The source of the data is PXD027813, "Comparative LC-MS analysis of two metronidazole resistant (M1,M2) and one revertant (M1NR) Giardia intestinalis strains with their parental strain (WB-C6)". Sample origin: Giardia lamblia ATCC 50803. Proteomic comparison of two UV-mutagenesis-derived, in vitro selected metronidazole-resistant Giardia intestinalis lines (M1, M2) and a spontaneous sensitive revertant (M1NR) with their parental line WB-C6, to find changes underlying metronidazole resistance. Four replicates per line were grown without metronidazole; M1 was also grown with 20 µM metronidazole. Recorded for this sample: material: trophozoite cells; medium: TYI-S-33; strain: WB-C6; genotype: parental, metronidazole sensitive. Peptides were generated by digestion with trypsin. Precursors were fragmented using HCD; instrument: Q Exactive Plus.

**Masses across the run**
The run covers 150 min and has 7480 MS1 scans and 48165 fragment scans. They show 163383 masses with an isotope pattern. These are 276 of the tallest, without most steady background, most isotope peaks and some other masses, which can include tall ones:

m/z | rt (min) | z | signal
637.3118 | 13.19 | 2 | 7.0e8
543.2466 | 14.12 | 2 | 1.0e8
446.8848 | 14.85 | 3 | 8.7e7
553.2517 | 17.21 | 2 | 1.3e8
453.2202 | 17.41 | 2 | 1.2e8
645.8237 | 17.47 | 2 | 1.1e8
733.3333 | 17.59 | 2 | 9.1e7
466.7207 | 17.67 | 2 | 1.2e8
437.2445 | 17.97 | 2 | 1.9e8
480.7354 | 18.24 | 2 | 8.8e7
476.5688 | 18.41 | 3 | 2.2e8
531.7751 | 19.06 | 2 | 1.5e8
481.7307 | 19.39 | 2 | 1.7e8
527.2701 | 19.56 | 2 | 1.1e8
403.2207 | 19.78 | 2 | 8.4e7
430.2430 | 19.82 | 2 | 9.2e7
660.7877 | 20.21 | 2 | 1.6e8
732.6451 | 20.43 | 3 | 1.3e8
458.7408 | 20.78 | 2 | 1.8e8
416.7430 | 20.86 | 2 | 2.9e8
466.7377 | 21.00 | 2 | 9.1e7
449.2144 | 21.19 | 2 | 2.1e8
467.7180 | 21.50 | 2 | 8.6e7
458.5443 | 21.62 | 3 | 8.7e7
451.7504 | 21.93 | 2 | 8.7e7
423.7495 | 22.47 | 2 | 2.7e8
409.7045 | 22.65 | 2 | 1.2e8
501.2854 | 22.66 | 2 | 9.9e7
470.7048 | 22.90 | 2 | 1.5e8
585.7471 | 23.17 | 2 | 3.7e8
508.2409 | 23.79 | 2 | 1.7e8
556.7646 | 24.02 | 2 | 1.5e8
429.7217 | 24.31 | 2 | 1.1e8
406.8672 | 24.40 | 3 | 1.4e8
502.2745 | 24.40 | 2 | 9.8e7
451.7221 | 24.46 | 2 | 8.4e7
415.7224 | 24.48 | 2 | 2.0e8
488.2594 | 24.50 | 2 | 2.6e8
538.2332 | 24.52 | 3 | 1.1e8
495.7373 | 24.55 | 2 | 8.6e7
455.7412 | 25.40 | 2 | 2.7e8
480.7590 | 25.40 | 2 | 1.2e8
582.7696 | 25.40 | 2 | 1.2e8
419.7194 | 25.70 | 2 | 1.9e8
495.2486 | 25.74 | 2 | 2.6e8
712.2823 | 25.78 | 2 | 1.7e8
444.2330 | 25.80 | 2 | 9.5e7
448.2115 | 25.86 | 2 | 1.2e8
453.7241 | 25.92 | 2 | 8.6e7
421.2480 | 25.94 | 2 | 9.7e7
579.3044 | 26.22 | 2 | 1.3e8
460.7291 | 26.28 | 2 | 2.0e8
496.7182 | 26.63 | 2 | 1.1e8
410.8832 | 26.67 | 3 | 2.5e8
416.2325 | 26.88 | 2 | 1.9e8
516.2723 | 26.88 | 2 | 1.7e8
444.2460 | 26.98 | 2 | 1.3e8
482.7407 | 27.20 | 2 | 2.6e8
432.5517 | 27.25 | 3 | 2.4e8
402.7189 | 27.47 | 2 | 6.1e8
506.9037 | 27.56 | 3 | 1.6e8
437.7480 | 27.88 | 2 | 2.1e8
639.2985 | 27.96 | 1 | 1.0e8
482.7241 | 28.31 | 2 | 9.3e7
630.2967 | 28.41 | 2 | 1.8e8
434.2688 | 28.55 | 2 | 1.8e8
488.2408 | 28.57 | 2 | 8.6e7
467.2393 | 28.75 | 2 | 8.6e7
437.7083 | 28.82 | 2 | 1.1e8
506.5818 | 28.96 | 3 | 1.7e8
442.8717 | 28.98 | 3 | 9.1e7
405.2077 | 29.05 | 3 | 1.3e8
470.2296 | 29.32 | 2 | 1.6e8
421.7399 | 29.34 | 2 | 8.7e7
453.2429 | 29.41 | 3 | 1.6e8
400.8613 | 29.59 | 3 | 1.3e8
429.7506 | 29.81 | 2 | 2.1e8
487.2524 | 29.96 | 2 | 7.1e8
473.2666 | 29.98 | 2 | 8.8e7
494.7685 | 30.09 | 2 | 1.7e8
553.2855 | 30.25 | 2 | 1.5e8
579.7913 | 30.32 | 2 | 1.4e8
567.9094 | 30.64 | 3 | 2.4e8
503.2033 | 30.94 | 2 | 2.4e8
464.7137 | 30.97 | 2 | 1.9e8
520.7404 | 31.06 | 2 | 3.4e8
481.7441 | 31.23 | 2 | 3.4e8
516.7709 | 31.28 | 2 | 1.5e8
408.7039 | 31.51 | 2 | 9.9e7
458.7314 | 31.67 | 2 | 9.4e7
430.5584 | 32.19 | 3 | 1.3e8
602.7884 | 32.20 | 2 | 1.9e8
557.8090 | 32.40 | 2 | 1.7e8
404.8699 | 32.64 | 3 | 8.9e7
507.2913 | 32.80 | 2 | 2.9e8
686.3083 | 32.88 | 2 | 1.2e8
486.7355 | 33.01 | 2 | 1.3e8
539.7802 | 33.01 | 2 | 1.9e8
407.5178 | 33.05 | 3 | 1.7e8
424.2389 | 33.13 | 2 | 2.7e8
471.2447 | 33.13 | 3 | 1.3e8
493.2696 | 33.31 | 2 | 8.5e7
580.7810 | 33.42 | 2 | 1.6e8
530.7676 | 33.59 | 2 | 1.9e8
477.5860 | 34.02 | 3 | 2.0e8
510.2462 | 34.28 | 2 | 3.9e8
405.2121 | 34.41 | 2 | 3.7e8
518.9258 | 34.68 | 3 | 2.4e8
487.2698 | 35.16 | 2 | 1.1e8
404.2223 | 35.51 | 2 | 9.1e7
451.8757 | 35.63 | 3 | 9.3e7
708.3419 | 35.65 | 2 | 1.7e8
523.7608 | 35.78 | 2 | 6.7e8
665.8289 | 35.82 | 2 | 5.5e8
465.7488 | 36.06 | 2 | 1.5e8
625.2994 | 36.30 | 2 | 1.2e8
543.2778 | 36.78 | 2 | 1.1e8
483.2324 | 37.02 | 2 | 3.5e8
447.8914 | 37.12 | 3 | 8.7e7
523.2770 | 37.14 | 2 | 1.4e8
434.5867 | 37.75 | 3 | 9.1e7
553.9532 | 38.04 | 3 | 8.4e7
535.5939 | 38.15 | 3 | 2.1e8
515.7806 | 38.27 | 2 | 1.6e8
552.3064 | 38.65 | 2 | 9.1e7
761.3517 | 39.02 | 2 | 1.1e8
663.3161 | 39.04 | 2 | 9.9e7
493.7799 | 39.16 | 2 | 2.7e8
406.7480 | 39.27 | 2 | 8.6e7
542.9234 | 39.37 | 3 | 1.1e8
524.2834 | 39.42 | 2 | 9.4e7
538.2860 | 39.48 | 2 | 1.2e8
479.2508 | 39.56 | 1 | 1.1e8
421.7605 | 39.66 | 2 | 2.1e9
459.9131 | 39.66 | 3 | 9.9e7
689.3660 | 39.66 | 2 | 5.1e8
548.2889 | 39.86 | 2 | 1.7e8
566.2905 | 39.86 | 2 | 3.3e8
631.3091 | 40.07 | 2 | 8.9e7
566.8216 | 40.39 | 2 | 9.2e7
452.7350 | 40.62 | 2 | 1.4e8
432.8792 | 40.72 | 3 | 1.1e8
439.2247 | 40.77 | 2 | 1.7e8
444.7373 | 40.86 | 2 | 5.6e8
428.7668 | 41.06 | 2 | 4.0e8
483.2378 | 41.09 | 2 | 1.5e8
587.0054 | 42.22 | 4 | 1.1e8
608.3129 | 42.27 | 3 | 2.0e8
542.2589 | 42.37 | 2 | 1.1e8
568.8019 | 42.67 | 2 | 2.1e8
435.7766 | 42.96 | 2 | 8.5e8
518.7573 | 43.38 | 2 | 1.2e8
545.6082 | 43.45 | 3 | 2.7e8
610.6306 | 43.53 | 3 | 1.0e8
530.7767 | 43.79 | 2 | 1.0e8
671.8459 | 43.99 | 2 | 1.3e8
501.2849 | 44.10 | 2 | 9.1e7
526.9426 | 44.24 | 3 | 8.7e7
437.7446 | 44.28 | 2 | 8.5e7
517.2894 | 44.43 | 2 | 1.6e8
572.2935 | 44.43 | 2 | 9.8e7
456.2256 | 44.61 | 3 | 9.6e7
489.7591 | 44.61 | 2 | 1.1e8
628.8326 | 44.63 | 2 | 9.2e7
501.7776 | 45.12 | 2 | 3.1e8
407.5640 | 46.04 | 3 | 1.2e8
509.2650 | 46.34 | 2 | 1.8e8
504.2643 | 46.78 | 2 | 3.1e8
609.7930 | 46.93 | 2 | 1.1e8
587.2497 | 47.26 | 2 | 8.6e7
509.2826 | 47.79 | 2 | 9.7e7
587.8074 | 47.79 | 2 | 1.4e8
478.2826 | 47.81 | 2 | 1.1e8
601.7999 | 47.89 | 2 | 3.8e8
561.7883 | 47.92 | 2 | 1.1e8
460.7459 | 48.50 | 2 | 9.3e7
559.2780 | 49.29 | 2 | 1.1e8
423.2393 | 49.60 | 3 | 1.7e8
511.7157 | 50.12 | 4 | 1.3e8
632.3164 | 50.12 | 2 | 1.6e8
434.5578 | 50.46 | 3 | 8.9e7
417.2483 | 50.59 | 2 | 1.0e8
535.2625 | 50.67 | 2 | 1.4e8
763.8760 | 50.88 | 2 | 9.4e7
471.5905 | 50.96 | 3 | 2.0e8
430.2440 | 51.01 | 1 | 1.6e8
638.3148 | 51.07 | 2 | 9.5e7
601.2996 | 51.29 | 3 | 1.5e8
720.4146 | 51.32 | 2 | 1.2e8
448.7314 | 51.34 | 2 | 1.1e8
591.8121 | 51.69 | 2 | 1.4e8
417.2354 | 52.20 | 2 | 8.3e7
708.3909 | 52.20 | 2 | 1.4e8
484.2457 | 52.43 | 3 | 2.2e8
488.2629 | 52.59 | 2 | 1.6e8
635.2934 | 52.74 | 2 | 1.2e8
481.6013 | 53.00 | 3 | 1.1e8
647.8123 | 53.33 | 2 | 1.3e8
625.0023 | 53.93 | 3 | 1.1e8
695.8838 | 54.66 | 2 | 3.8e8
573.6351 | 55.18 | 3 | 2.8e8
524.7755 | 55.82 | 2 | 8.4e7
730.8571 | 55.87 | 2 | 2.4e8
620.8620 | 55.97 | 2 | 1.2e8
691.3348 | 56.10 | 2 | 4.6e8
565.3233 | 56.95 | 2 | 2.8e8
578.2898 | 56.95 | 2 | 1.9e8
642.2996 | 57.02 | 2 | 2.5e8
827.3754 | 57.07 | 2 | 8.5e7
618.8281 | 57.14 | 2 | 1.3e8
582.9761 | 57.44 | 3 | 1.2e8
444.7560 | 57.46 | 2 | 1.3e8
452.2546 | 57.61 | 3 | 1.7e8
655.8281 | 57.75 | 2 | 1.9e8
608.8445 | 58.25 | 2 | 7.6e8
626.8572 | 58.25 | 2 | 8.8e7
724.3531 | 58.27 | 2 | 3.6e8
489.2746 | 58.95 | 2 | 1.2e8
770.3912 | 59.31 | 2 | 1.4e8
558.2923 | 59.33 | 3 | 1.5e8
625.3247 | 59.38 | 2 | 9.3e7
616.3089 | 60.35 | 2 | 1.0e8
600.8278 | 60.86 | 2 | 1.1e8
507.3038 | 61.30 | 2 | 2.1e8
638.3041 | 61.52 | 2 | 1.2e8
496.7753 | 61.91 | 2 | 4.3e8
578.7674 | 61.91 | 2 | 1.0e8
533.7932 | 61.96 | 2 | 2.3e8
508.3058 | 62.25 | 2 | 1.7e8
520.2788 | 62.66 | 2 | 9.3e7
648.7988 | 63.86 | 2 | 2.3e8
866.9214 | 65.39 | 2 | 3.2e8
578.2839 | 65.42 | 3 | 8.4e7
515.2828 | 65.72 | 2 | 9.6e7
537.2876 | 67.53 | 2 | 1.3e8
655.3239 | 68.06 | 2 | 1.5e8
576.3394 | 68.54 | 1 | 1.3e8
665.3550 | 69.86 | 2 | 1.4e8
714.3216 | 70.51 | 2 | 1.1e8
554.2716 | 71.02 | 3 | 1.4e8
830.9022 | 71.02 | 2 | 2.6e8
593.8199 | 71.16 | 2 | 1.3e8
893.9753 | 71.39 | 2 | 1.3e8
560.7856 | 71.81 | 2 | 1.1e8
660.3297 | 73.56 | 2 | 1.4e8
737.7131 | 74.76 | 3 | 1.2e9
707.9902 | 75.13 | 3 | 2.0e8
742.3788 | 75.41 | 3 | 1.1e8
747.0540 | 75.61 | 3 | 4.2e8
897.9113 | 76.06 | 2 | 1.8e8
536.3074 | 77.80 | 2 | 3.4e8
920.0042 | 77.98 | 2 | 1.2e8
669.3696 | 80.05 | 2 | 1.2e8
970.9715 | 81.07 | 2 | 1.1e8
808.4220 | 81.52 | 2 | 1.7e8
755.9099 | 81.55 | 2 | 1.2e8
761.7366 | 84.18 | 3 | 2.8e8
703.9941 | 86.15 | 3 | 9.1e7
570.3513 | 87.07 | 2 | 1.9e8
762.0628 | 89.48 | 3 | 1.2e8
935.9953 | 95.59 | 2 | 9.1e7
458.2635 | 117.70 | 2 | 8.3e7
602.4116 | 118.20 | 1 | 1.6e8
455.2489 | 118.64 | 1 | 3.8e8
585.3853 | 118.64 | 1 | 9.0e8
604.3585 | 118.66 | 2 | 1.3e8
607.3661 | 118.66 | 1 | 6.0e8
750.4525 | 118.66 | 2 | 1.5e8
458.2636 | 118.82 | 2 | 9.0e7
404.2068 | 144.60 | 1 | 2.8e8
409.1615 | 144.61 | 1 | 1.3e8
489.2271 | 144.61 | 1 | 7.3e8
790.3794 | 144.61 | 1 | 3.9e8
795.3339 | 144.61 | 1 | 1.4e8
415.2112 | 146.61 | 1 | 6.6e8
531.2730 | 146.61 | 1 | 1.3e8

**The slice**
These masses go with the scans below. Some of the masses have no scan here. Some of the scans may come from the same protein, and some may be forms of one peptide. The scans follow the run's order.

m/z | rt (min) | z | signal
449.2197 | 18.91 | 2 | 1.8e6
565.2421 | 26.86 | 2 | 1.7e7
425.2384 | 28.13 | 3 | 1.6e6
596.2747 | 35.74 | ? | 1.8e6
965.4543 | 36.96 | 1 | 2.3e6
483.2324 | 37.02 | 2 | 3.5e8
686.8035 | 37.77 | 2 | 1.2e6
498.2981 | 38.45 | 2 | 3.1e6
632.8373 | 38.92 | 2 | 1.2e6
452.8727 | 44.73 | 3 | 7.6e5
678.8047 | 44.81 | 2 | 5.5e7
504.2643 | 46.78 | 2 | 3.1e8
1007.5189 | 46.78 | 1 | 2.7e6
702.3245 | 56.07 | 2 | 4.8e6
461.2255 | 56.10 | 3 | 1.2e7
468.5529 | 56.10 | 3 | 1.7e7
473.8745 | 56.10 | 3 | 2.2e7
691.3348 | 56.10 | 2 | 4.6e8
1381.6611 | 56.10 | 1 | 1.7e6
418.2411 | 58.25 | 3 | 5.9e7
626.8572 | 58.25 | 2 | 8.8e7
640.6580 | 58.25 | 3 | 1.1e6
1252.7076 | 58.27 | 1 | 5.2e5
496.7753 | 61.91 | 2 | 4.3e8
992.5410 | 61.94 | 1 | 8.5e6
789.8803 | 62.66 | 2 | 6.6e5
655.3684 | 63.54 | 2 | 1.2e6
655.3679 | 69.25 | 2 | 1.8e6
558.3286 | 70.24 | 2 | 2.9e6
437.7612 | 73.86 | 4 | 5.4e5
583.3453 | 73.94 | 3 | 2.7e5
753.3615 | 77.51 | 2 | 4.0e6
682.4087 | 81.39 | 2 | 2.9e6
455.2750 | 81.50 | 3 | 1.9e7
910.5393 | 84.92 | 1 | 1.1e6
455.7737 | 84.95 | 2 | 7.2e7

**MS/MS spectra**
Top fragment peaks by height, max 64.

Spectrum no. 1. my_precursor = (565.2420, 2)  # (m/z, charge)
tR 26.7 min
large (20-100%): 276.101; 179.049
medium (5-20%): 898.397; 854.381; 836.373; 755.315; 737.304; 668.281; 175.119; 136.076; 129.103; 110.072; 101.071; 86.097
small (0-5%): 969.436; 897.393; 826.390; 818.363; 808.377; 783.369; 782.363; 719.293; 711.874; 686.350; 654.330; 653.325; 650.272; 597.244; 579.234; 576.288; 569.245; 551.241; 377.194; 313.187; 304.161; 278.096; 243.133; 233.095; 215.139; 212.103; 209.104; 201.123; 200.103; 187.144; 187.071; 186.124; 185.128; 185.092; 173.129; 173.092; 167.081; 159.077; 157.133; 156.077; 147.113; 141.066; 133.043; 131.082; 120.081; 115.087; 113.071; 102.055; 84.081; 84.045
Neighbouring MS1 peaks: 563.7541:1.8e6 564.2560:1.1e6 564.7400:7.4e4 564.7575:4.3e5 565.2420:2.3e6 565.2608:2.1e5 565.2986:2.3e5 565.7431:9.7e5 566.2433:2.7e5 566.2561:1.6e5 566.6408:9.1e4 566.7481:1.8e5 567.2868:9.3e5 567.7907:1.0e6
Peptide: EMAQHASVPC(cam)
Conf.: secure
Fragment matches: 276.101: y2, 179.049: y1, 836.373: b8-H2O, 737.304: b7-H2O, 755.315: b7, 110.072: Imm-H, 668.281: b6, 854.381: b8, 101.071: Imm-Q, 159.077: internal-AS, 131.082: internal-AS-CO, 141.066: internal-AS-H2O, 102.055: a1, 84.045: Imm-E-H2O, 579.234: b5-H2O, 650.272: b6-H2O, 597.244: b5, 233.095: a2, 200.103: internal-AQ, 209.104: internal-HA, 133.043: Imm-C(cam), 826.390: a8

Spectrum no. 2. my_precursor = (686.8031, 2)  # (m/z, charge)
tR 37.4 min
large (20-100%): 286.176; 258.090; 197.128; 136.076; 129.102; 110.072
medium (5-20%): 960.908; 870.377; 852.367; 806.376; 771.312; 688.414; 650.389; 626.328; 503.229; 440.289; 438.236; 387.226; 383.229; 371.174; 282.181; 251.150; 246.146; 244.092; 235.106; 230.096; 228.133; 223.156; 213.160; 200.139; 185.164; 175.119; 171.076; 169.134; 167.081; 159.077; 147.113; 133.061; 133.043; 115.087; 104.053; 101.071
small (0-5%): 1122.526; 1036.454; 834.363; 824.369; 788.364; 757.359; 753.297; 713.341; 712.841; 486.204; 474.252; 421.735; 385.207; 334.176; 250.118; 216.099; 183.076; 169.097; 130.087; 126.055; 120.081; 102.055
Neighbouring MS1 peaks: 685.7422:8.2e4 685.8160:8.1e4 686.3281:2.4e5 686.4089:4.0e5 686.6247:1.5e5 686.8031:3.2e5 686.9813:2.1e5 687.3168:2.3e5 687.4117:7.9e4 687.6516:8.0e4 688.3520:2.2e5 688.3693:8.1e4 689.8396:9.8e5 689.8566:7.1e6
Peptide: EM(ox)AQHASVPC(cam)IN
Conf.: favoured
Fragment matches: 110.072: Imm-H, 503.229: y4, 852.367: b8-H2O, 870.377: b8, 133.061: y1, 101.071: Imm-Q, 133.043: Imm-C(cam), 104.053: Imm-M, 246.146: y2, 806.376: b8-CH4SO, 228.133: y2-H2O, 771.312: b7, 102.055: a1, 486.204: y4-NH3, 753.297: b7-H2O

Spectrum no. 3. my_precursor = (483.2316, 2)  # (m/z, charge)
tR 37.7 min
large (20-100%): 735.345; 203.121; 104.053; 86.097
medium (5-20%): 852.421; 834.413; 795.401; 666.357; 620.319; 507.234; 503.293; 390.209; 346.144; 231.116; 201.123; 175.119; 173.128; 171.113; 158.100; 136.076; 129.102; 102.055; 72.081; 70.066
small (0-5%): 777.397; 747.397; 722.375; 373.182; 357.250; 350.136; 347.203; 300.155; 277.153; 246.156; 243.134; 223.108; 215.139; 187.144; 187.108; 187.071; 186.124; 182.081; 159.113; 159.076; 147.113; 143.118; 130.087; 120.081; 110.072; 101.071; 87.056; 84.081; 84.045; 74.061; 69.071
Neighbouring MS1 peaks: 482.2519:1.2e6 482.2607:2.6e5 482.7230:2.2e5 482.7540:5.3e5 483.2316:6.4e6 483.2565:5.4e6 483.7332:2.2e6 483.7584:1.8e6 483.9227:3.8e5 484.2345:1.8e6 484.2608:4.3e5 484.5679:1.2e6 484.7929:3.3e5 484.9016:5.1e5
Peptide: MVDIC(cam)TAR
Conf.: secure
Fragment matches: 86.097: Imm-L/I, 203.121: a2, 735.345: y6, 104.053: Imm-M, 72.081: Imm-V, 620.319: y5, 507.234: y4, 175.119: y1, 231.116: b2, 834.413: y7, 346.144: b3, 74.061: Imm-T, 347.203: y3, 246.156: y2

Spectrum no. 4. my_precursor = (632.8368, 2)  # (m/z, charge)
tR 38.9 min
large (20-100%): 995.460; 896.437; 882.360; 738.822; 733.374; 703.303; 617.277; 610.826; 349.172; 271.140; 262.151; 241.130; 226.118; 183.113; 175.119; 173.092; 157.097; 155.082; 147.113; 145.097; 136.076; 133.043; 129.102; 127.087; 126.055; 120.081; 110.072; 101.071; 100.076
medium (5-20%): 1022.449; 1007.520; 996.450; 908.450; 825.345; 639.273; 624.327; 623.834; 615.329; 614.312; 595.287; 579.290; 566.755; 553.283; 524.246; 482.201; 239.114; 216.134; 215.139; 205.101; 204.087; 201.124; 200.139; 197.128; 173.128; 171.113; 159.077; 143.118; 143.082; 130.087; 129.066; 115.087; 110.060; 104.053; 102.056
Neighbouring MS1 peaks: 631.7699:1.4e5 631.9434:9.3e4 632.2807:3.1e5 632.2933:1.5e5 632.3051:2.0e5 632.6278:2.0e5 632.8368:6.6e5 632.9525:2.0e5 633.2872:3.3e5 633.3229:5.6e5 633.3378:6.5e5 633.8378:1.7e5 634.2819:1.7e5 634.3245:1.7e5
Peptide: TRVSLETAMTR
Conf.: probable
Fragment matches: 175.119: y1, 241.130: b2-NH3, 1007.520: y9, 104.053: Imm-M, 102.056: Imm-E, 623.834: precursor-H2O++, 908.450: y8, 624.327: precursor-NH3++, 579.290: y5

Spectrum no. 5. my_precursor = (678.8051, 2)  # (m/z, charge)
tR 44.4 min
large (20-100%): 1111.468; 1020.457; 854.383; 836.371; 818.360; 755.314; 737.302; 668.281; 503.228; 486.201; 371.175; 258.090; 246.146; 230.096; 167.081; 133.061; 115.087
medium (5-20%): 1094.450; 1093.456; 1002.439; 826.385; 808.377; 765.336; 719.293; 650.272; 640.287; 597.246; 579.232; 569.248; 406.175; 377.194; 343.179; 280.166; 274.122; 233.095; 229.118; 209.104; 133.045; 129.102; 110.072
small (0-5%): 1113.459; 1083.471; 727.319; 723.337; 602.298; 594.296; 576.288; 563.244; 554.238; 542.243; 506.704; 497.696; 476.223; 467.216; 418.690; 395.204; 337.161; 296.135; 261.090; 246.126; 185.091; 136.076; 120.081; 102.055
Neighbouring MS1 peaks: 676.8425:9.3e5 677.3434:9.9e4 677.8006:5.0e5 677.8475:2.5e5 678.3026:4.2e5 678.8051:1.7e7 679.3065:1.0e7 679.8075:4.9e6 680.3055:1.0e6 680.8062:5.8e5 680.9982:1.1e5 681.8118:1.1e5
Compared with scan 1, the neutral mass is about 227.13 Da heavier. Recurring here: scan 1's b5, b6, b7 and b8. Moved by the same mass: that scan's y1 to 406.175 (y3 here), y2 to 503.228 (y4 here).
Peptide: EMAQHASVPC(cam)IN
Conf.: secure
Fragment matches: 258.090: internal-PC(cam), 503.228: y4, 836.371: b8-H2O, 854.383: b8, 133.061: y1, 371.175: internal-PC(cam)I, 230.096: internal-PC(cam)-CO, 737.302: b7-H2O, 668.281: b6, 246.146: y2, 755.314: b7, 486.201: y4-NH3, 1111.468: b10, 597.246: b5, 406.175: y3, 274.122: internal-C(cam)I, 826.385: a8, 650.272: b6-H2O, 233.095: a2, 579.232: b5-H2O, 110.072: Imm-H, 569.248: a5, 229.118: y2-NH3, 1094.450: b10-NH3, 1093.456: b10-H2O, 640.287: a6, 209.104: internal-HA, 246.126: internal-C(cam)I-CO, 467.216: b9-H2O++, 395.204: internal-HASV, 1083.471: a10, 476.223: b9++, 261.090: b2, 296.135: internal-HAS, 102.055: a1, 727.319: a7, 337.161: internal-AQH, 602.298: y5, 418.690: b8-H2O++

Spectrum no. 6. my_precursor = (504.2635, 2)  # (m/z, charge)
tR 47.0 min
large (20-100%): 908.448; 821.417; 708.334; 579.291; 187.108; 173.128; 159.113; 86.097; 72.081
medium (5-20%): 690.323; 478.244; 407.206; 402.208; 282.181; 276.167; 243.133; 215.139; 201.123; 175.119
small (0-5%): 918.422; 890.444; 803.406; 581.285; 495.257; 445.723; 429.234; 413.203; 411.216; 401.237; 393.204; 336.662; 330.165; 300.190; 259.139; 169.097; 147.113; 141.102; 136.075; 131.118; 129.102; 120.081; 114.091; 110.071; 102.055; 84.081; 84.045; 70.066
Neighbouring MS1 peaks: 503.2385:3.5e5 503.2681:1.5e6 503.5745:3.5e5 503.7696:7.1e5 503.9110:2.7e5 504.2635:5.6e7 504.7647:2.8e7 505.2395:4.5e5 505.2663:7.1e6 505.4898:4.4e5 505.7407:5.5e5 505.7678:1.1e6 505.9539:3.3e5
Relative to scan 4, the neutral mass is about 257.15 Da lighter. Recurring here: scan 4's y1, y5 and y8.
Peptide: VSLETAMTR
Conf.: secure
Fragment matches: 72.081: Imm-V, 86.097: Imm-L/I, 579.291: y5, 708.334: y6, 821.417: y7, 908.448: y8, 187.108: b2, 159.113: a2, 173.128: internal-SL-CO, 478.244: y4, 282.181: b3-H2O, 243.133: internal-LE, 201.123: internal-SL, 215.139: internal-LE-CO, 175.119: y1, 407.206: y3, 690.323: y6-H2O, 402.208: y7-H2O++, 276.167: y2, 890.444: y8-H2O, 169.097: b2-H2O, 330.165: internal-SLE, 803.406: y7-H2O, 259.139: y2-NH3, 445.723: y8-H2O++, 411.216: y7++, 84.045: Imm-E-H2O, 429.234: b4, 300.190: b3, 102.055: Imm-E, 401.237: a4, 495.257: precursor-H2O++

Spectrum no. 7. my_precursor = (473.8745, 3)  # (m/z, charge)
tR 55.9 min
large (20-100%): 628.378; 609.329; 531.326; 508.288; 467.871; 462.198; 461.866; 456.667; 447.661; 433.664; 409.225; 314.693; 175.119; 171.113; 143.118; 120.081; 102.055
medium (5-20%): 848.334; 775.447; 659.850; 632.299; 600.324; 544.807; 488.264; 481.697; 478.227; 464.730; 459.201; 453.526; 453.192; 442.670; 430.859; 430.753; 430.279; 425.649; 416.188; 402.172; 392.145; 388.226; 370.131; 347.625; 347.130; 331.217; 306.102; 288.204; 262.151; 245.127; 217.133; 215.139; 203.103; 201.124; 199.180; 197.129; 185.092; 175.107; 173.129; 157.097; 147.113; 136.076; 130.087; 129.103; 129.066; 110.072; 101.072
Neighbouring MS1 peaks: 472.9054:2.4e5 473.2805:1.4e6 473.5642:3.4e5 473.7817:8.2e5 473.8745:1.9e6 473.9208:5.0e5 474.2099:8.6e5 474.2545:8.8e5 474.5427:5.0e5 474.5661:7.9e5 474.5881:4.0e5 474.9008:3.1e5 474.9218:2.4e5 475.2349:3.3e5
Peptide: ETVQDTAEVFSR + a calcium ion in place of two protons (+37.947 Da) (site open)
Conf.: uncertain
Fragment matches: 120.081: Imm-F, 467.871: precursor-H2O+++, 508.288: y4, 175.119: y1, 102.055: a1, 101.072: Imm-Q, 262.151: y2, 481.697: y8++, 203.103: a2, 430.859: y11+++, 245.127: y2-NH3

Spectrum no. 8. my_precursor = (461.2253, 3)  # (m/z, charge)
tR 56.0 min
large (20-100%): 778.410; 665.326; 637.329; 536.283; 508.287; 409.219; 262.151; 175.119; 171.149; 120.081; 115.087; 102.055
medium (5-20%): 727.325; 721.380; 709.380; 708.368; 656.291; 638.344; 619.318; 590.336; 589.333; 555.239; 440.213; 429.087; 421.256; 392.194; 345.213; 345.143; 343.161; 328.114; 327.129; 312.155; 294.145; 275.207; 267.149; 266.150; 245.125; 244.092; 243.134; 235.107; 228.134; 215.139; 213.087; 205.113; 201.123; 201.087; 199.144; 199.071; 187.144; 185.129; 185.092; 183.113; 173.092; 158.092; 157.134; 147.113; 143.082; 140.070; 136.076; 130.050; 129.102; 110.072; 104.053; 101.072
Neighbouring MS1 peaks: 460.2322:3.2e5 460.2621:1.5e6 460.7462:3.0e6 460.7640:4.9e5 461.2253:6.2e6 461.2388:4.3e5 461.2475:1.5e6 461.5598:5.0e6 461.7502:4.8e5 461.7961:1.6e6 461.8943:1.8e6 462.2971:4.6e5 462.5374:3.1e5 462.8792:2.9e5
Peptide: ETVQDTAEVFSR
Conf.: secure
Fragment matches: 409.219: y3, 508.287: y4, 120.081: Imm-F, 637.329: y5, 175.119: y1, 102.055: a1, 262.151: y2, 708.368: y6, 201.123: internal-TV, 312.155: b3-H2O, 213.087: b2-H2O, 245.125: y2-NH3, 327.129: internal-QDT-H2O, 619.318: y5-H2O, 656.291: b6-H2O, 201.087: internal-AE, 173.092: internal-TA, 244.092: internal-QD, 205.113: y3++, 228.134: internal-VQ, 392.194: y3-NH3, 183.113: internal-TV-H2O, 101.072: Imm-Q, 440.213: b4-H2O, 158.092: y1-NH3, 343.161: internal-VQD, 345.143: internal-QDT, 727.325: b7-H2O, 235.107: internal-FS, 555.239: b5-H2O

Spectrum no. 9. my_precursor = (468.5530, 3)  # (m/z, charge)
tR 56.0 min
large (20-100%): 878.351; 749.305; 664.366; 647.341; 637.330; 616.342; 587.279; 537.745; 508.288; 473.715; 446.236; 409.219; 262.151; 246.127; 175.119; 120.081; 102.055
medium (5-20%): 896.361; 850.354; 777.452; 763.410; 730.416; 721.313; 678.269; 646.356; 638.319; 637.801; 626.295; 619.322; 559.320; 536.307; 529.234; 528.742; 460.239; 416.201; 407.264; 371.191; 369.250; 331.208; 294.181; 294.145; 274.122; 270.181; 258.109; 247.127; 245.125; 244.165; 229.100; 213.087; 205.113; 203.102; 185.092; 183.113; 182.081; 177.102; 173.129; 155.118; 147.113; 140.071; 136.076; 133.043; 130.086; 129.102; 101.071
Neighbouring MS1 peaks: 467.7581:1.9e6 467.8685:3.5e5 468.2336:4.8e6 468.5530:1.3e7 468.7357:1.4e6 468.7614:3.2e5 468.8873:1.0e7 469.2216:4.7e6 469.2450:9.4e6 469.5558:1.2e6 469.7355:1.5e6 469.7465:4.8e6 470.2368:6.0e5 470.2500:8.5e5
Against scan 8, this peptide measures about 21.98 Da heavier. Shared peaks include scan 8's y1, y2, y3, y3++, y4 and y5.
Peptide: ETVQDTAEVFSR with a sodium ion in place of a proton (+21.982 Da) (unlocalised)
Conf.: probable
Fragment matches: 120.081: Imm-F, 409.219: y3, 508.288: y4, 587.279: y10++, 537.745: y9++, 878.351: b8-H2O, 102.055: a1, 262.151: y2, 175.119: y1, 637.330: y5, 749.305: b7-H2O, 473.715: y8++, 637.801: y11++, 529.234: y9-NH3++, 678.269: b6-H2O, 101.071: Imm-Q, 213.087: b2-H2O, 619.322: y5-H2O, 896.361: b8, 245.125: y2-NH3, 205.113: y3++, 203.102: a2, 528.742: y9-H2O++

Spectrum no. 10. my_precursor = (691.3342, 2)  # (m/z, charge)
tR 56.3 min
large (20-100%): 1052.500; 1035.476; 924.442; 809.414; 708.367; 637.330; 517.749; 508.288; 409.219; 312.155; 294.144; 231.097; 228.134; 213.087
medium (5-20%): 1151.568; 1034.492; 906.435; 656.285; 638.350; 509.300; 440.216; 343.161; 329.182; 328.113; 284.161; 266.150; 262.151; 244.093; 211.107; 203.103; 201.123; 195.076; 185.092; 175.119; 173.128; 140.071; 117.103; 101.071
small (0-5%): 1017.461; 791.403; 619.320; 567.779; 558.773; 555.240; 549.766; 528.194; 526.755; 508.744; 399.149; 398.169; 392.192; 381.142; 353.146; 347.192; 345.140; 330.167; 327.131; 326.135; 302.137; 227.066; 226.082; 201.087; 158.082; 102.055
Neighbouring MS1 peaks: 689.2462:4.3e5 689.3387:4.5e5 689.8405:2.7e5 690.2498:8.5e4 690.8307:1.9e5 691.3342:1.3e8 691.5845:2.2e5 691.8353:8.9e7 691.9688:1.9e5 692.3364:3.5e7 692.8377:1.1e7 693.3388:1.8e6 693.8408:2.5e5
The same neutral mass as scan 8, at another charge and at about the same time. Recurring here: that scan's y1, y2, y3, y4, y5 and y6.
Peptide: ETVQDTAEVFSR
Conf.: secure
Fragment matches: 924.442: y8, 1052.500: y9, 213.087: b2-H2O, 809.414: y7, 708.367: y6, 409.219: y3, 312.155: b3-H2O, 637.330: y5, 1035.476: y9-NH3, 231.097: b2, 508.288: y4, 228.134: internal-VQ, 517.749: y9-H2O++, 262.151: y2, 101.071: Imm-Q, 1151.568: y10, 203.103: a2, 244.093: internal-QD, 329.182: internal-TVQ, 906.435: y8-H2O, 1034.492: y9-H2O, 175.119: y1, 343.161: internal-VQD, 173.128: internal-TV-CO, 656.285: b6-H2O, 440.216: b4-H2O, 201.123: internal-TV, 102.055: a1, 330.167: b3, 555.240: b5-H2O, 345.140: internal-QDT, 392.192: y3-NH3, 619.320: y5-H2O, 327.131: internal-QDT-H2O, 791.403: y7-H2O, 567.779: y10-NH3++, 526.755: y9++, 201.087: internal-AE, 302.137: internal-TAE

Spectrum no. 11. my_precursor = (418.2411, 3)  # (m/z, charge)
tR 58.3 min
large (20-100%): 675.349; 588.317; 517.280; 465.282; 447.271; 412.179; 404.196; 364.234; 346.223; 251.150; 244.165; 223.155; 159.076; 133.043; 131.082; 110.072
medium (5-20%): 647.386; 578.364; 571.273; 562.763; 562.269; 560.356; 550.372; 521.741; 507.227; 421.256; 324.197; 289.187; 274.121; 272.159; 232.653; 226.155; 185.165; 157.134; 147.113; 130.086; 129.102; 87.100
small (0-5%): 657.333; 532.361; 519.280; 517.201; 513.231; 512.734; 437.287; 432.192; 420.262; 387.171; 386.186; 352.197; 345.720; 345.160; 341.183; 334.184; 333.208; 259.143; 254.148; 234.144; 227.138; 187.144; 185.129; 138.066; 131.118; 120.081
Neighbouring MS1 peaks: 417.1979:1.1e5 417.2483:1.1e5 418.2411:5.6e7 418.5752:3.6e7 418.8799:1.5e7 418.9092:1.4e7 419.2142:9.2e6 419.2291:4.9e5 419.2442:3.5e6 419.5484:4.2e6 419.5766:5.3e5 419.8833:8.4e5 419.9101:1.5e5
Peptide: HLLTISALC(cam)PK
Conf.: secure
Fragment matches: 244.165: y2, 447.271: b4-H2O, 251.150: b2, 675.349: y6, 465.282: b4, 517.280: y4, 404.196: y3, 110.072: Imm-H, 131.082: internal-SA-CO, 588.317: y5, 223.155: a2, 364.234: b3, 159.076: internal-SA, 133.043: Imm-C(cam), 346.223: b3-H2O, 147.113: y1, 226.155: y2-H2O, 129.102: y1-H2O, 560.356: b5-H2O, 647.386: b6-H2O, 272.159: internal-ISA, 578.364: b5, 550.372: a5, 157.134: internal-AL-CO, 130.086: y1-NH3, 324.197: b6-H2O++, 274.121: internal-LC(cam), 437.287: a4, 386.186: y3-H2O, 432.192: internal-SALC(cam), 185.129: internal-AL, 259.143: y4++, 227.138: y2-NH3, 387.171: y3-NH3, 657.333: y6-H2O, 345.160: internal-ALC(cam), 254.148: internal-ISA-H2O

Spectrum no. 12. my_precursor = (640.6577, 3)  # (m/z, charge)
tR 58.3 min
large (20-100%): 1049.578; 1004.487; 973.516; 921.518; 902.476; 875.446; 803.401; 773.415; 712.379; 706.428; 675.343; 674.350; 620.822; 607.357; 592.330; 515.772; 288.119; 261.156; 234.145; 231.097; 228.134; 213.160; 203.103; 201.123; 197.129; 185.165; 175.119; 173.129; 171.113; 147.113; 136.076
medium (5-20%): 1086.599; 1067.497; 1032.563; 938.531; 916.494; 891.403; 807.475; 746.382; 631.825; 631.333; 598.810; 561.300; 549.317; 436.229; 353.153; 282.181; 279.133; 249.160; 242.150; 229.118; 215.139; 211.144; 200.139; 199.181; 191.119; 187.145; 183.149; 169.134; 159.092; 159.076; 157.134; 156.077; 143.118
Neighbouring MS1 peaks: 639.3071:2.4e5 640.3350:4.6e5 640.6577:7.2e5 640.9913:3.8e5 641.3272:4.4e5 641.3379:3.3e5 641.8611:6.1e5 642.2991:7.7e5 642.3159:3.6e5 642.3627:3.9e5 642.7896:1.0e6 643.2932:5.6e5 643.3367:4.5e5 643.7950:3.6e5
Peptide: LGGHAIYYELGANSNVGGK
Conf.: secure
Fragment matches: 136.076: Imm-Y, 803.401: y9, 1004.487: b9, 147.113: y1, 675.343: y7, 712.379: b7, 261.156: y3, 875.446: b8, 228.134: b3, 171.113: b2, 549.317: b6, 561.300: y6, 916.494: y10, 746.382: y8, 436.229: b5, 242.150: internal-LGA, 143.118: a2, 200.139: a3

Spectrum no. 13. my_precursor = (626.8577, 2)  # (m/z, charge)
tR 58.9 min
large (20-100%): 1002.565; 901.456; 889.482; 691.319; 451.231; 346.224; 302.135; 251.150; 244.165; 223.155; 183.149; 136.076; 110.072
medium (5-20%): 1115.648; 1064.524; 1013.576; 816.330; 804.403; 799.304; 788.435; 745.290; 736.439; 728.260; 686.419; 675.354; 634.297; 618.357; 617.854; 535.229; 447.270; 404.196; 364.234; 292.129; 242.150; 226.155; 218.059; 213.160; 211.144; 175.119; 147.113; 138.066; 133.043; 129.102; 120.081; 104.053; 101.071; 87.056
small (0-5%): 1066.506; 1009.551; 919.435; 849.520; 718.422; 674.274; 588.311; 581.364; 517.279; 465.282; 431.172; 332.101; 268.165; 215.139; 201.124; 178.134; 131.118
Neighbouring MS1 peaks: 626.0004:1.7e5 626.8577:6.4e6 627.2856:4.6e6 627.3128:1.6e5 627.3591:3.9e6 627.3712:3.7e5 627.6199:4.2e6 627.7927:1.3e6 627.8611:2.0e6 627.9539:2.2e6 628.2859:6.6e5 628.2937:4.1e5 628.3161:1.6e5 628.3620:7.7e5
Same neutral mass as scan 11, in a different charge state. Shared peaks include scan 11's b3, b4, y1, y2, y3, y4, y5 and y6.
Peptide: HLLTISALC(cam)PK
Conf.: secure
Fragment matches: 251.150: b2, 223.155: a2, 110.072: Imm-H, 1002.565: y9, 244.165: y2, 346.224: b3-H2O, 889.482: y8, 404.196: y3, 675.354: y6, 129.102: y1-H2O, 1115.648: y10, 133.043: Imm-C(cam), 364.234: b3, 788.435: y7, 147.113: y1, 226.155: y2-H2O, 447.270: b4-H2O, 618.357: precursor-H2O++ isotope, 736.439: b7, 617.854: precursor-H2O++, 588.311: y5, 465.282: b4, 1009.551: b9, 718.422: b7-H2O, 849.520: b8, 517.279: y4, 201.124: internal-IS, 215.139: internal-LT

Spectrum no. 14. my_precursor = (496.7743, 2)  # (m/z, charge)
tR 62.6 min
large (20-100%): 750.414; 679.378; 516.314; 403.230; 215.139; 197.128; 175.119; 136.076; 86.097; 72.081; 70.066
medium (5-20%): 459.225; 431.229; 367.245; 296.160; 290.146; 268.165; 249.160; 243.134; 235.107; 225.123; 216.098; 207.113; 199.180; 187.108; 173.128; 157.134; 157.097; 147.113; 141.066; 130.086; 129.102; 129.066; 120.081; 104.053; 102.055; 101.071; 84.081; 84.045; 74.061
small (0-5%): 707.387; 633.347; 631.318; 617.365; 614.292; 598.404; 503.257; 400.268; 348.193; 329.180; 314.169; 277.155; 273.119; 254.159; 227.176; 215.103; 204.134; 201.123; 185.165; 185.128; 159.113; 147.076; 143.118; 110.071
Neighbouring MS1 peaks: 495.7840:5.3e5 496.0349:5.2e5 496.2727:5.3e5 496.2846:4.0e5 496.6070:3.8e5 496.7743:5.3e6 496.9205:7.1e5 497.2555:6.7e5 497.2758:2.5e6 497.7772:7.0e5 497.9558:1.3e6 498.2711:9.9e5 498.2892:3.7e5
Peptide: ELAYLIDR
Conf.: secure
Fragment matches: 86.097: Imm-L/I, 136.076: Imm-Y, 215.139: a2, 516.314: y4, 750.414: y6, 175.119: y1, 403.230: y3, 679.378: y5, 243.134: b2, 207.113: internal-AY-CO, 84.045: Imm-E-H2O, 102.055: a1, 290.146: y2, 199.180: internal-LI-CO, 225.123: b2-H2O, 235.107: internal-AY, 249.160: internal-YL-CO, 296.160: b3-H2O, 157.134: internal-LA-CO, 459.225: b4-H2O, 314.169: b3, 273.119: y2-NH3, 277.155: internal-YL, 348.193: internal-LAY, 185.128: internal-LA, 227.176: internal-LI

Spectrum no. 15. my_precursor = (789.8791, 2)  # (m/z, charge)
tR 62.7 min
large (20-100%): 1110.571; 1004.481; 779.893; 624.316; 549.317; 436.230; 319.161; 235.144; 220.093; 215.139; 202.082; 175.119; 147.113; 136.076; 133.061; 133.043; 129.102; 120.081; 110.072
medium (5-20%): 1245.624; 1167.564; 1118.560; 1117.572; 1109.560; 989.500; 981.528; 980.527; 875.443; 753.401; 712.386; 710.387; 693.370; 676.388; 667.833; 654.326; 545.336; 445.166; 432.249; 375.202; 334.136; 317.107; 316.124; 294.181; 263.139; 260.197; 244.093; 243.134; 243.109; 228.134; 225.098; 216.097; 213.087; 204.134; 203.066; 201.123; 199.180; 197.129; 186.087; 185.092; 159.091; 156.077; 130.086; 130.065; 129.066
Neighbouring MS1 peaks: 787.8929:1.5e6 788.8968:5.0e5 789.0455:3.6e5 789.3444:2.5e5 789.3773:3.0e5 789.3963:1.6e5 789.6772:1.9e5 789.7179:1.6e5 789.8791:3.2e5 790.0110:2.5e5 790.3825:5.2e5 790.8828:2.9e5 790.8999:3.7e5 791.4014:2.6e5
Against scan 12, this peptide measures about 341.21 Da lighter. Recurring here: that scan's b3, b5, b6, b7, b8 and b9. Moved by the same mass: that scan's y6 to 220.093 (y2 here), y7 to 334.136 (y3 here).
Peptide: LGGHAIYYELGANSN
Conf.: secure
Fragment matches: 136.076: Imm-Y, 110.072: Imm-H, 202.082: y2-H2O, 436.230: b5, 1004.481: b9, 549.317: b6, 220.093: y2, 133.061: y1, 243.109: internal-GAN, 712.386: b7, 317.107: y3-NH3, 445.166: y5-NH3, 316.124: y3-H2O, 875.443: b8, 1117.572: b10, 1245.624: b12, 203.066: y2-NH3, 228.134: b3, 334.136: y3

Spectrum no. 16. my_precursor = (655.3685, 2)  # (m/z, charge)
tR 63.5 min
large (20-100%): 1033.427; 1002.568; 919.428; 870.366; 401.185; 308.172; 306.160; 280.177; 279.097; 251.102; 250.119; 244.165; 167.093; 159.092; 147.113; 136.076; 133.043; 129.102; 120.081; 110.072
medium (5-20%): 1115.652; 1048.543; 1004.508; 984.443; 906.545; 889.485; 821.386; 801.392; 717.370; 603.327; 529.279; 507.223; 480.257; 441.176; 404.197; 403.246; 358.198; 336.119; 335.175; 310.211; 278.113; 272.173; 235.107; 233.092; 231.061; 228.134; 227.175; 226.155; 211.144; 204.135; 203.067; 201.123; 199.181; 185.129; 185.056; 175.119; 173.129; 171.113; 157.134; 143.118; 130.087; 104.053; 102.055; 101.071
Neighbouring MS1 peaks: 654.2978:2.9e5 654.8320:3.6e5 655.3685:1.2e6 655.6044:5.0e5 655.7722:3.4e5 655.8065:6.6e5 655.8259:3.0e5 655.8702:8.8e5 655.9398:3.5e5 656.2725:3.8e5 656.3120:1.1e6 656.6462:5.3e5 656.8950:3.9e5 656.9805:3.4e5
Relative to scan 11, this peptide measures about 57.02 Da heavier. Shared peaks include that scan's y1, y2 and y3. Moved by the same mass: that scan's b2 to 308.172.
Peptide: H(cam)LLTISALC(cam)PK
Conf.: favoured
Runners-up: (cam)-HLLTISALC(cam)PK (outside chance)
Fragment matches, assuming the first: 167.093: a1, 129.102: y1-H2O, 308.172: b2, 244.165: y2, 147.113: y1, 1002.568: y9, 110.072: Imm-H, 133.043: Imm-C(cam), 280.177: a2, 404.197: y3, 1115.652: y10, 403.246: b3-H2O, 130.087: y1-NH3, 889.485: y8, 906.545: b8, 226.155: y2-H2O

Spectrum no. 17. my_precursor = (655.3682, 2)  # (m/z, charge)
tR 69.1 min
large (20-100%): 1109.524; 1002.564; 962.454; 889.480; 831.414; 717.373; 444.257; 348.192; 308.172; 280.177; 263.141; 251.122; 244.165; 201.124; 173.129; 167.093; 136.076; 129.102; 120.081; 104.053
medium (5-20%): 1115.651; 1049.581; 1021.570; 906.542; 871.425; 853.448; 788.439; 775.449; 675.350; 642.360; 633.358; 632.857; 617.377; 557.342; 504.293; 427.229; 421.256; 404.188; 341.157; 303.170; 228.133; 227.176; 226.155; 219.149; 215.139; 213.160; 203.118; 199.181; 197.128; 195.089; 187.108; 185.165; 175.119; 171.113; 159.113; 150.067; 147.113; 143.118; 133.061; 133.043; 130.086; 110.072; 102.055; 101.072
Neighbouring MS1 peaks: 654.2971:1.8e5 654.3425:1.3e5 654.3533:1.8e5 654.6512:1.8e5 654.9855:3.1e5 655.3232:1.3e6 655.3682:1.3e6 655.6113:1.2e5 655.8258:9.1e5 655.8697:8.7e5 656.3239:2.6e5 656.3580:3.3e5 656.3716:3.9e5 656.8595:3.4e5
Compared with scan 11, the neutral mass is about 57.02 Da heavier. Shared peaks include that scan's y1, y2 and y6. Moved by the same mass: that scan's b2 to 308.172, b3 to 421.256.
Peptide: H(cam)LLTISALC(cam)PK
Conf.: favoured
Runners-up: (cam)-HLLTISALC(cam)PK (outside chance)
Fragment matches, assuming the first: 167.093: a1, 280.177: a2, 308.172: b2, 1002.564: y9, 244.165: y2, 129.102: y1-H2O, 889.480: y8, 133.043: Imm-C(cam), 110.072: Imm-H, 147.113: y1, 1115.651: y10, 675.350: y6, 775.449: b7-H2O, 421.256: b3, 504.293: b4-H2O, 788.439: y7, 226.155: y2-H2O, 906.542: b8, 130.086: y1-NH3, 617.377: b5-H2O

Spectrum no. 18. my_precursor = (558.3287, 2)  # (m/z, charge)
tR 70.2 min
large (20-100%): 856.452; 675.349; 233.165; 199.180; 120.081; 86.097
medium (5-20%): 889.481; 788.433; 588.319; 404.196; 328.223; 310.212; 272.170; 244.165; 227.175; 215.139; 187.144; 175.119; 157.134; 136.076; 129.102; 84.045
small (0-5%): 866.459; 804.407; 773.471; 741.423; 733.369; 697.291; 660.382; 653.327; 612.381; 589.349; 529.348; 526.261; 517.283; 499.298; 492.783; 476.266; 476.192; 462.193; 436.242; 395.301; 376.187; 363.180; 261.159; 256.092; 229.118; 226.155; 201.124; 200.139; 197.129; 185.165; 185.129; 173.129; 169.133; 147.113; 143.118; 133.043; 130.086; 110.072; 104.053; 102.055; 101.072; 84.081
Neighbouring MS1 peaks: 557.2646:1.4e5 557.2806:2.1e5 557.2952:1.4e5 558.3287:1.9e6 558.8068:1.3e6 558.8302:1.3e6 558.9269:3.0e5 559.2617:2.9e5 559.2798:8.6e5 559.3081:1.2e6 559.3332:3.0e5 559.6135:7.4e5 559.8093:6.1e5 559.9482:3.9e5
Relative to scan 13, the neutral mass is about 137.06 Da lighter. Recurring here: scan 13's y1, y2, y3, y4, y5, y6, y7 and y8. Moved by the same mass: that scan's b3 to 227.175 (b2 here), b4 to 328.223 (b3 here).
Peptide: LLTISALC(cam)PK
Conf.: secure
Fragment matches: 86.097: Imm-L/I, 199.180: a2, 675.349: y6, 889.481: y8, 227.175: b2, 187.144: internal-LT-CO, 244.165: y2, 215.139: internal-LT, 788.433: y7, 310.212: b3-H2O, 129.102: y1-H2O, 328.223: b3, 404.196: y3, 157.134: internal-AL-CO, 588.319: y5, 201.124: internal-IS, 173.129: internal-IS-CO, 84.081: Imm-K-NH3, 147.113: y1, 517.283: y4, 185.129: internal-AL, 436.242: y8-H2O++, 197.129: internal-LT-H2O, 130.086: y1-NH3, 133.043: Imm-C(cam), 492.783: y9-H2O++, 226.155: y2-H2O

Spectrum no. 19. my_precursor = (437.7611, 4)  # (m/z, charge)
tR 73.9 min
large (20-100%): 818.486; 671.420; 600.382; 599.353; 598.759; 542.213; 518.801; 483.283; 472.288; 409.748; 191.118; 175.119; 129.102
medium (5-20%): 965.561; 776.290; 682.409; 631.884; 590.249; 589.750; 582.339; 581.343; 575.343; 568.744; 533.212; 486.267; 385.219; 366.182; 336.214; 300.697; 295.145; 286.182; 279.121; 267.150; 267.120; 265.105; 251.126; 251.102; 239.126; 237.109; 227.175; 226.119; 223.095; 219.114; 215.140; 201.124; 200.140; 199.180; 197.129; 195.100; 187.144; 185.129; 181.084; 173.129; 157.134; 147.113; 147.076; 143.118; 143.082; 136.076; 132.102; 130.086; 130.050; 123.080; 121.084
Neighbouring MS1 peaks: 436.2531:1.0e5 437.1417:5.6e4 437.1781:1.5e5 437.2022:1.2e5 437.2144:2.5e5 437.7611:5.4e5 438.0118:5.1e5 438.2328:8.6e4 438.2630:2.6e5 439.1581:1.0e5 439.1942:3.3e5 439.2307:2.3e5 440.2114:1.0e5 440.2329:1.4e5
Peptide: AANKTLLAFFAKPSLR
Conf.: secure
Fragment matches: 472.288: y4, 671.420: y6, 409.748: y7++, 518.801: y9++, 175.119: y1, 483.283: y8++, 600.382: y5, 818.486: y7, 191.118: internal-AF-CO, 599.353: b6, 200.140: internal-AK, 199.180: internal-LL-CO, 143.082: b2, 219.114: internal-AF, 267.150: internal-FF-CO, 575.343: y10++, 215.140: internal-TL, 486.267: b5, 366.182: internal-AFF, 385.219: b4, 185.129: internal-LA, 581.343: b6-H2O, 300.697: y5++, 295.145: internal-FF, 173.129: internal-SL-CO, 187.144: internal-TL-CO, 157.134: internal-LA-CO, 965.561: y8, 227.175: internal-LL, 682.409: y12++, 201.124: internal-SL, 631.884: y11++, 197.129: internal-TL-H2O, 336.214: y6++

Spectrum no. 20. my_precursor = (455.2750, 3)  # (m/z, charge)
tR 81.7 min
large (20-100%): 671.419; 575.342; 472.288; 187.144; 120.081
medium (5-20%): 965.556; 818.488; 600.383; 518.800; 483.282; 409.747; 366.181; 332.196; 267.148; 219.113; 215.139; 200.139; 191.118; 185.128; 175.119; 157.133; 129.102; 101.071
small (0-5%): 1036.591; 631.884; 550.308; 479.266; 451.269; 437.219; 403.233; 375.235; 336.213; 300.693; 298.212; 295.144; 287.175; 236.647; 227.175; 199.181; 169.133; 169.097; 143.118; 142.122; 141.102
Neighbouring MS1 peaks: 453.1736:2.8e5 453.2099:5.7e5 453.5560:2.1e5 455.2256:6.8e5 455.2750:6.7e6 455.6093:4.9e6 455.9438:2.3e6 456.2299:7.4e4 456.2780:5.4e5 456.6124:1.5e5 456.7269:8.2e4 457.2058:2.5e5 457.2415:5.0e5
Compared with scan 19, the neutral mass is about 384.21 Da lighter. Recurring here: scan 19's y6++, y7, y7++, y8, y8++, y9++, y10++ and y11++. Moved by the same mass: that scan's b6 to 215.139 (b2 here).
Peptide: TLLAFFAKPSLR
Conf.: secure
Fragment matches: 187.144: a2, 472.288: y4, 120.081: Imm-F, 671.419: y6, 575.342: y10++, 483.282: y8++, 215.139: b2, 818.488: y7, 518.800: y9++, 409.747: y7++, 600.383: y5, 185.128: internal-LA, 965.556: y8, 332.196: internal-LAF, 157.133: internal-LA-CO, 267.148: internal-FF-CO, 366.181: internal-AFF, 219.113: internal-AF, 191.118: internal-AF-CO, 200.139: internal-AK, 175.119: y1, 295.144: internal-FF, 199.181: internal-LL-CO, 1036.591: y9, 437.219: internal-AFFA, 631.884: y11++, 227.175: internal-LL, 300.693: y5++, 375.235: y3, 336.213: y6++, 236.647: y4++, 479.266: internal-LAFF, 298.212: internal-LLA

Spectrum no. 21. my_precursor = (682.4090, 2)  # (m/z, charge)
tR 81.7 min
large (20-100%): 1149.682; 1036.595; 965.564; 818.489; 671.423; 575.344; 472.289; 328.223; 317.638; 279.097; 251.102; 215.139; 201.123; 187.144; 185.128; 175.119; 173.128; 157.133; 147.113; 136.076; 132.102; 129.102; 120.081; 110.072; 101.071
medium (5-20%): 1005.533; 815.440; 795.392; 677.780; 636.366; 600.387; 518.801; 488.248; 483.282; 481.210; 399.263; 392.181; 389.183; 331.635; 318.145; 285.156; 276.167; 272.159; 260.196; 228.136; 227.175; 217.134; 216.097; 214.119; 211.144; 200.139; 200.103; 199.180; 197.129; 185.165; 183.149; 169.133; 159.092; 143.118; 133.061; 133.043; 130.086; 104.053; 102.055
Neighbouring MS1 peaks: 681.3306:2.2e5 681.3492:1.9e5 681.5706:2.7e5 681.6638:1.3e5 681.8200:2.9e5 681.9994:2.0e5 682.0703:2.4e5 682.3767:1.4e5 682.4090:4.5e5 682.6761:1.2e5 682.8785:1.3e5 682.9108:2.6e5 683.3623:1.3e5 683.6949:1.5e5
Same neutral mass as scan 20, at another charge and at about the same time. The peaks in common include scan 20's y5, y6, y7, y8, y8++, y9, y9++ and y10++.
Peptide: TLLAFFAKPSLR
Conf.: secure
Fragment matches: 215.139: b2, 187.144: a2, 120.081: Imm-F, 818.489: y7, 965.564: y8, 472.289: y4, 1036.595: y9, 328.223: b3, 671.423: y6, 575.344: y10++, 175.119: y1, 1149.682: y10, 600.387: y5, 483.282: y8++, 518.801: y9++, 399.263: b4, 197.129: b2-H2O

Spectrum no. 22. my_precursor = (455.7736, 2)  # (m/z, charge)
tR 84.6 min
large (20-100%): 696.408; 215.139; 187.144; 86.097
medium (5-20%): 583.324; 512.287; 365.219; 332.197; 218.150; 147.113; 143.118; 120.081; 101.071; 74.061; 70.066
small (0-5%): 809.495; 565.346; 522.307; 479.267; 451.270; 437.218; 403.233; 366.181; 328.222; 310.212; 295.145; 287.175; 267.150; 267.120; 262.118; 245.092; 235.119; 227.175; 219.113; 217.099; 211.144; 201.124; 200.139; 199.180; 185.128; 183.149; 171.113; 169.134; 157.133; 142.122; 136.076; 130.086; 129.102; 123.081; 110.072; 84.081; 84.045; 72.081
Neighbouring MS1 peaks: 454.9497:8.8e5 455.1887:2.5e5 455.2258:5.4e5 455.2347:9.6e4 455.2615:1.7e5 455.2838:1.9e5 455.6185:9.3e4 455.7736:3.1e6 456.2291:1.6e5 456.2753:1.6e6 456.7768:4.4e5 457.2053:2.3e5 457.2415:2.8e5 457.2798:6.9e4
Relative to scan 20, the neutral mass is about 453.27 Da lighter. Recurring here: that scan's b2. Shifted by that mass: scan 20's y5 to 147.113 (y1 here), y6 to 218.150 (y2 here), y7 to 365.219 (y3 here), y8 to 512.287 (y4 here), y9 to 583.324 (y5 here).
Peptide: TLLAFFAK
Conf.: secure
Fragment matches: 187.144: a2, 86.097: Imm-L/I, 696.408: y6, 215.139: b2, 120.081: Imm-F, 583.324: y5, 218.150: y2, 365.219: y3, 332.197: internal-LAF, 512.287: y4, 74.061: a1, 147.113: y1, 129.102: y1-H2O, 366.181: internal-AFF, 185.128: internal-LA, 437.218: internal-AFFA, 219.113: internal-AF, 200.139: y2-H2O, 199.180: internal-LL-CO, 267.150: internal-FF-CO, 295.145: internal-FF, 479.267: internal-LAFF, 84.081: Imm-K-NH3, 130.086: y1-NH3, 157.133: internal-LA-CO, 227.175: internal-LL, 310.212: b3-H2O, 328.222: b3, 809.495: y7, 201.124: y2-NH3

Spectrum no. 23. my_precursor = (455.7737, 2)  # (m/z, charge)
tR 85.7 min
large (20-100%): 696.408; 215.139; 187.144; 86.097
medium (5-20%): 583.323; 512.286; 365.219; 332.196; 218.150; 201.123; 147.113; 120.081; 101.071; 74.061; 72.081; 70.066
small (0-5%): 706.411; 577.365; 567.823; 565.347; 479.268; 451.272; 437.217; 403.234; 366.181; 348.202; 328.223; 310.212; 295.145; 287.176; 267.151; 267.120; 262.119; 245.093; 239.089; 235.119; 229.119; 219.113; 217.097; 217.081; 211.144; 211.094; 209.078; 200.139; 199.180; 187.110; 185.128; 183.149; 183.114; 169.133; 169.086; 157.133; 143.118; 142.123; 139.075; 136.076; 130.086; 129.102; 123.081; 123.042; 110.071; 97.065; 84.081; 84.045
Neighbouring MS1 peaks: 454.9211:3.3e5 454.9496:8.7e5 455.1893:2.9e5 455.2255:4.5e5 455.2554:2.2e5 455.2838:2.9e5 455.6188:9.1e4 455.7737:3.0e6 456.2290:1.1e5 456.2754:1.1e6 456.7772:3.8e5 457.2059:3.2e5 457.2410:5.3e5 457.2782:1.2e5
The same precursor as scan 22. Recurring here: scan 22's b2, b3, y1, y2, y3, y4, y5 and y6.
Peptide: TLLAFFAK
Conf.: secure
Fragment matches: 187.144: a2, 86.097: Imm-L/I, 215.139: b2, 696.408: y6, 120.081: Imm-F, 583.323: y5, 365.219: y3, 201.123: y2-NH3, 218.150: y2, 74.061: a1, 512.286: y4, 332.196: internal-LAF, 147.113: y1, 366.181: internal-AFF, 129.102: y1-H2O, 185.128: internal-LA, 437.217: internal-AFFA, 84.081: Imm-K-NH3, 200.139: y2-H2O, 219.113: internal-AF, 479.268: internal-LAFF, 130.086: y1-NH3, 157.133: internal-LA-CO, 295.145: internal-FF, 267.151: internal-FF-CO, 310.212: b3-H2O, 328.223: b3

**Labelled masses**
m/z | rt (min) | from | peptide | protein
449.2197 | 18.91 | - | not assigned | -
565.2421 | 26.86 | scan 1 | EMAQHASVPC(cam) | ornithine carbamoyltransferase (E2RTT6)
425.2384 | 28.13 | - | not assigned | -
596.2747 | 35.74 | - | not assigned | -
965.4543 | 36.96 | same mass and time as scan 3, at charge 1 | MVDIC(cam)TAR | ornithine carbamoyltransferase (E2RTT6)
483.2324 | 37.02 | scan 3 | MVDIC(cam)TAR | ornithine carbamoyltransferase (E2RTT6)
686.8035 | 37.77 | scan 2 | EM(ox)AQHASVPC(cam)IN (uncertain) | ornithine carbamoyltransferase (E2RTT6), if the peptide is right
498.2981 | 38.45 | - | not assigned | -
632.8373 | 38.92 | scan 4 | TRVSLETAMTR | ornithine carbamoyltransferase (E2RTT6)
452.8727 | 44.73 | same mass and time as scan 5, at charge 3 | EMAQHASVPC(cam)IN | ornithine carbamoyltransferase (E2RTT6)
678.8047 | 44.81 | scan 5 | EMAQHASVPC(cam)IN | ornithine carbamoyltransferase (E2RTT6)
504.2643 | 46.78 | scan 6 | VSLETAMTR | ornithine carbamoyltransferase (E2RTT6)
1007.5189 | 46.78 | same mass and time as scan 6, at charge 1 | VSLETAMTR | ornithine carbamoyltransferase (E2RTT6)
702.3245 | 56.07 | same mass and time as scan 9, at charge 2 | ETVQDTAEVFSR plus a sodium ion in place of a proton (+21.982 Da), site not determined | ornithine carbamoyltransferase (E2RTT6)
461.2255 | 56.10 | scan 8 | ETVQDTAEVFSR | ornithine carbamoyltransferase (E2RTT6)
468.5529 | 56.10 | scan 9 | ETVQDTAEVFSR with a sodium ion in place of a proton (+21.982 Da) (unlocalised) | ornithine carbamoyltransferase (E2RTT6)
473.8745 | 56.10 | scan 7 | ETVQDTAEVFSR with a calcium ion in place of two protons (+37.947 Da); the site is not settled (only a guess) | ornithine carbamoyltransferase (E2RTT6), if the peptide is right
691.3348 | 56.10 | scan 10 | ETVQDTAEVFSR | ornithine carbamoyltransferase (E2RTT6)
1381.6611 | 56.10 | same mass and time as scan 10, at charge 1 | ETVQDTAEVFSR | ornithine carbamoyltransferase (E2RTT6)
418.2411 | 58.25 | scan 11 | HLLTISALC(cam)PK | ornithine carbamoyltransferase (E2RTT6)
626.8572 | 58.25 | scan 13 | HLLTISALC(cam)PK | ornithine carbamoyltransferase (E2RTT6)
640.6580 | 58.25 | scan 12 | LGGHAIYYELGANSNVGGK | ornithine carbamoyltransferase (E2RTT6)
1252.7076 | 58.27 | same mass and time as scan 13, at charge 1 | HLLTISALC(cam)PK | ornithine carbamoyltransferase (E2RTT6)
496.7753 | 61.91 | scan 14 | ELAYLIDR | ornithine carbamoyltransferase (E2RTT6)
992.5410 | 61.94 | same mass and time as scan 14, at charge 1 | ELAYLIDR | ornithine carbamoyltransferase (E2RTT6)
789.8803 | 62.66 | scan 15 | LGGHAIYYELGANSN | ornithine carbamoyltransferase (E2RTT6)
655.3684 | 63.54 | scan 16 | H(cam)LLTISALC(cam)PK (site uncertain) | ornithine carbamoyltransferase (E2RTT6)
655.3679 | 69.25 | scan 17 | H(cam)LLTISALC(cam)PK (site uncertain) | ornithine carbamoyltransferase (E2RTT6)
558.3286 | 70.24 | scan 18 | LLTISALC(cam)PK | ornithine carbamoyltransferase (E2RTT6)
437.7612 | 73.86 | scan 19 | AANKTLLAFFAKPSLR | ornithine carbamoyltransferase (E2RTT6)
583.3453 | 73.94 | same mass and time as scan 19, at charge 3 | AANKTLLAFFAKPSLR | ornithine carbamoyltransferase (E2RTT6)
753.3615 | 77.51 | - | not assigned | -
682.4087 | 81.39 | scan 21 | TLLAFFAKPSLR | ornithine carbamoyltransferase (E2RTT6)
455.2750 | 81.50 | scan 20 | TLLAFFAKPSLR | ornithine carbamoyltransferase (E2RTT6)
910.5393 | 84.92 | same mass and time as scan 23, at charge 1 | TLLAFFAK | ornithine carbamoyltransferase (E2RTT6)
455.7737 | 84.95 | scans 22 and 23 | TLLAFFAK | ornithine carbamoyltransferase (E2RTT6)

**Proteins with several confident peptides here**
- Scans 1, 3, 4, 5, 6, 8, 9, 10, 11, 12, 13, 14, 15, 16, 17, 18, 19, 20, 21, 22 and 23: 14 peptides of ornithine carbamoyltransferase (GL50803_0010311, E2RTT6). These scans cover residues 8-26, 41-106 and 115-126 of its 327 residues. Scans 2 and 7 may belong here too.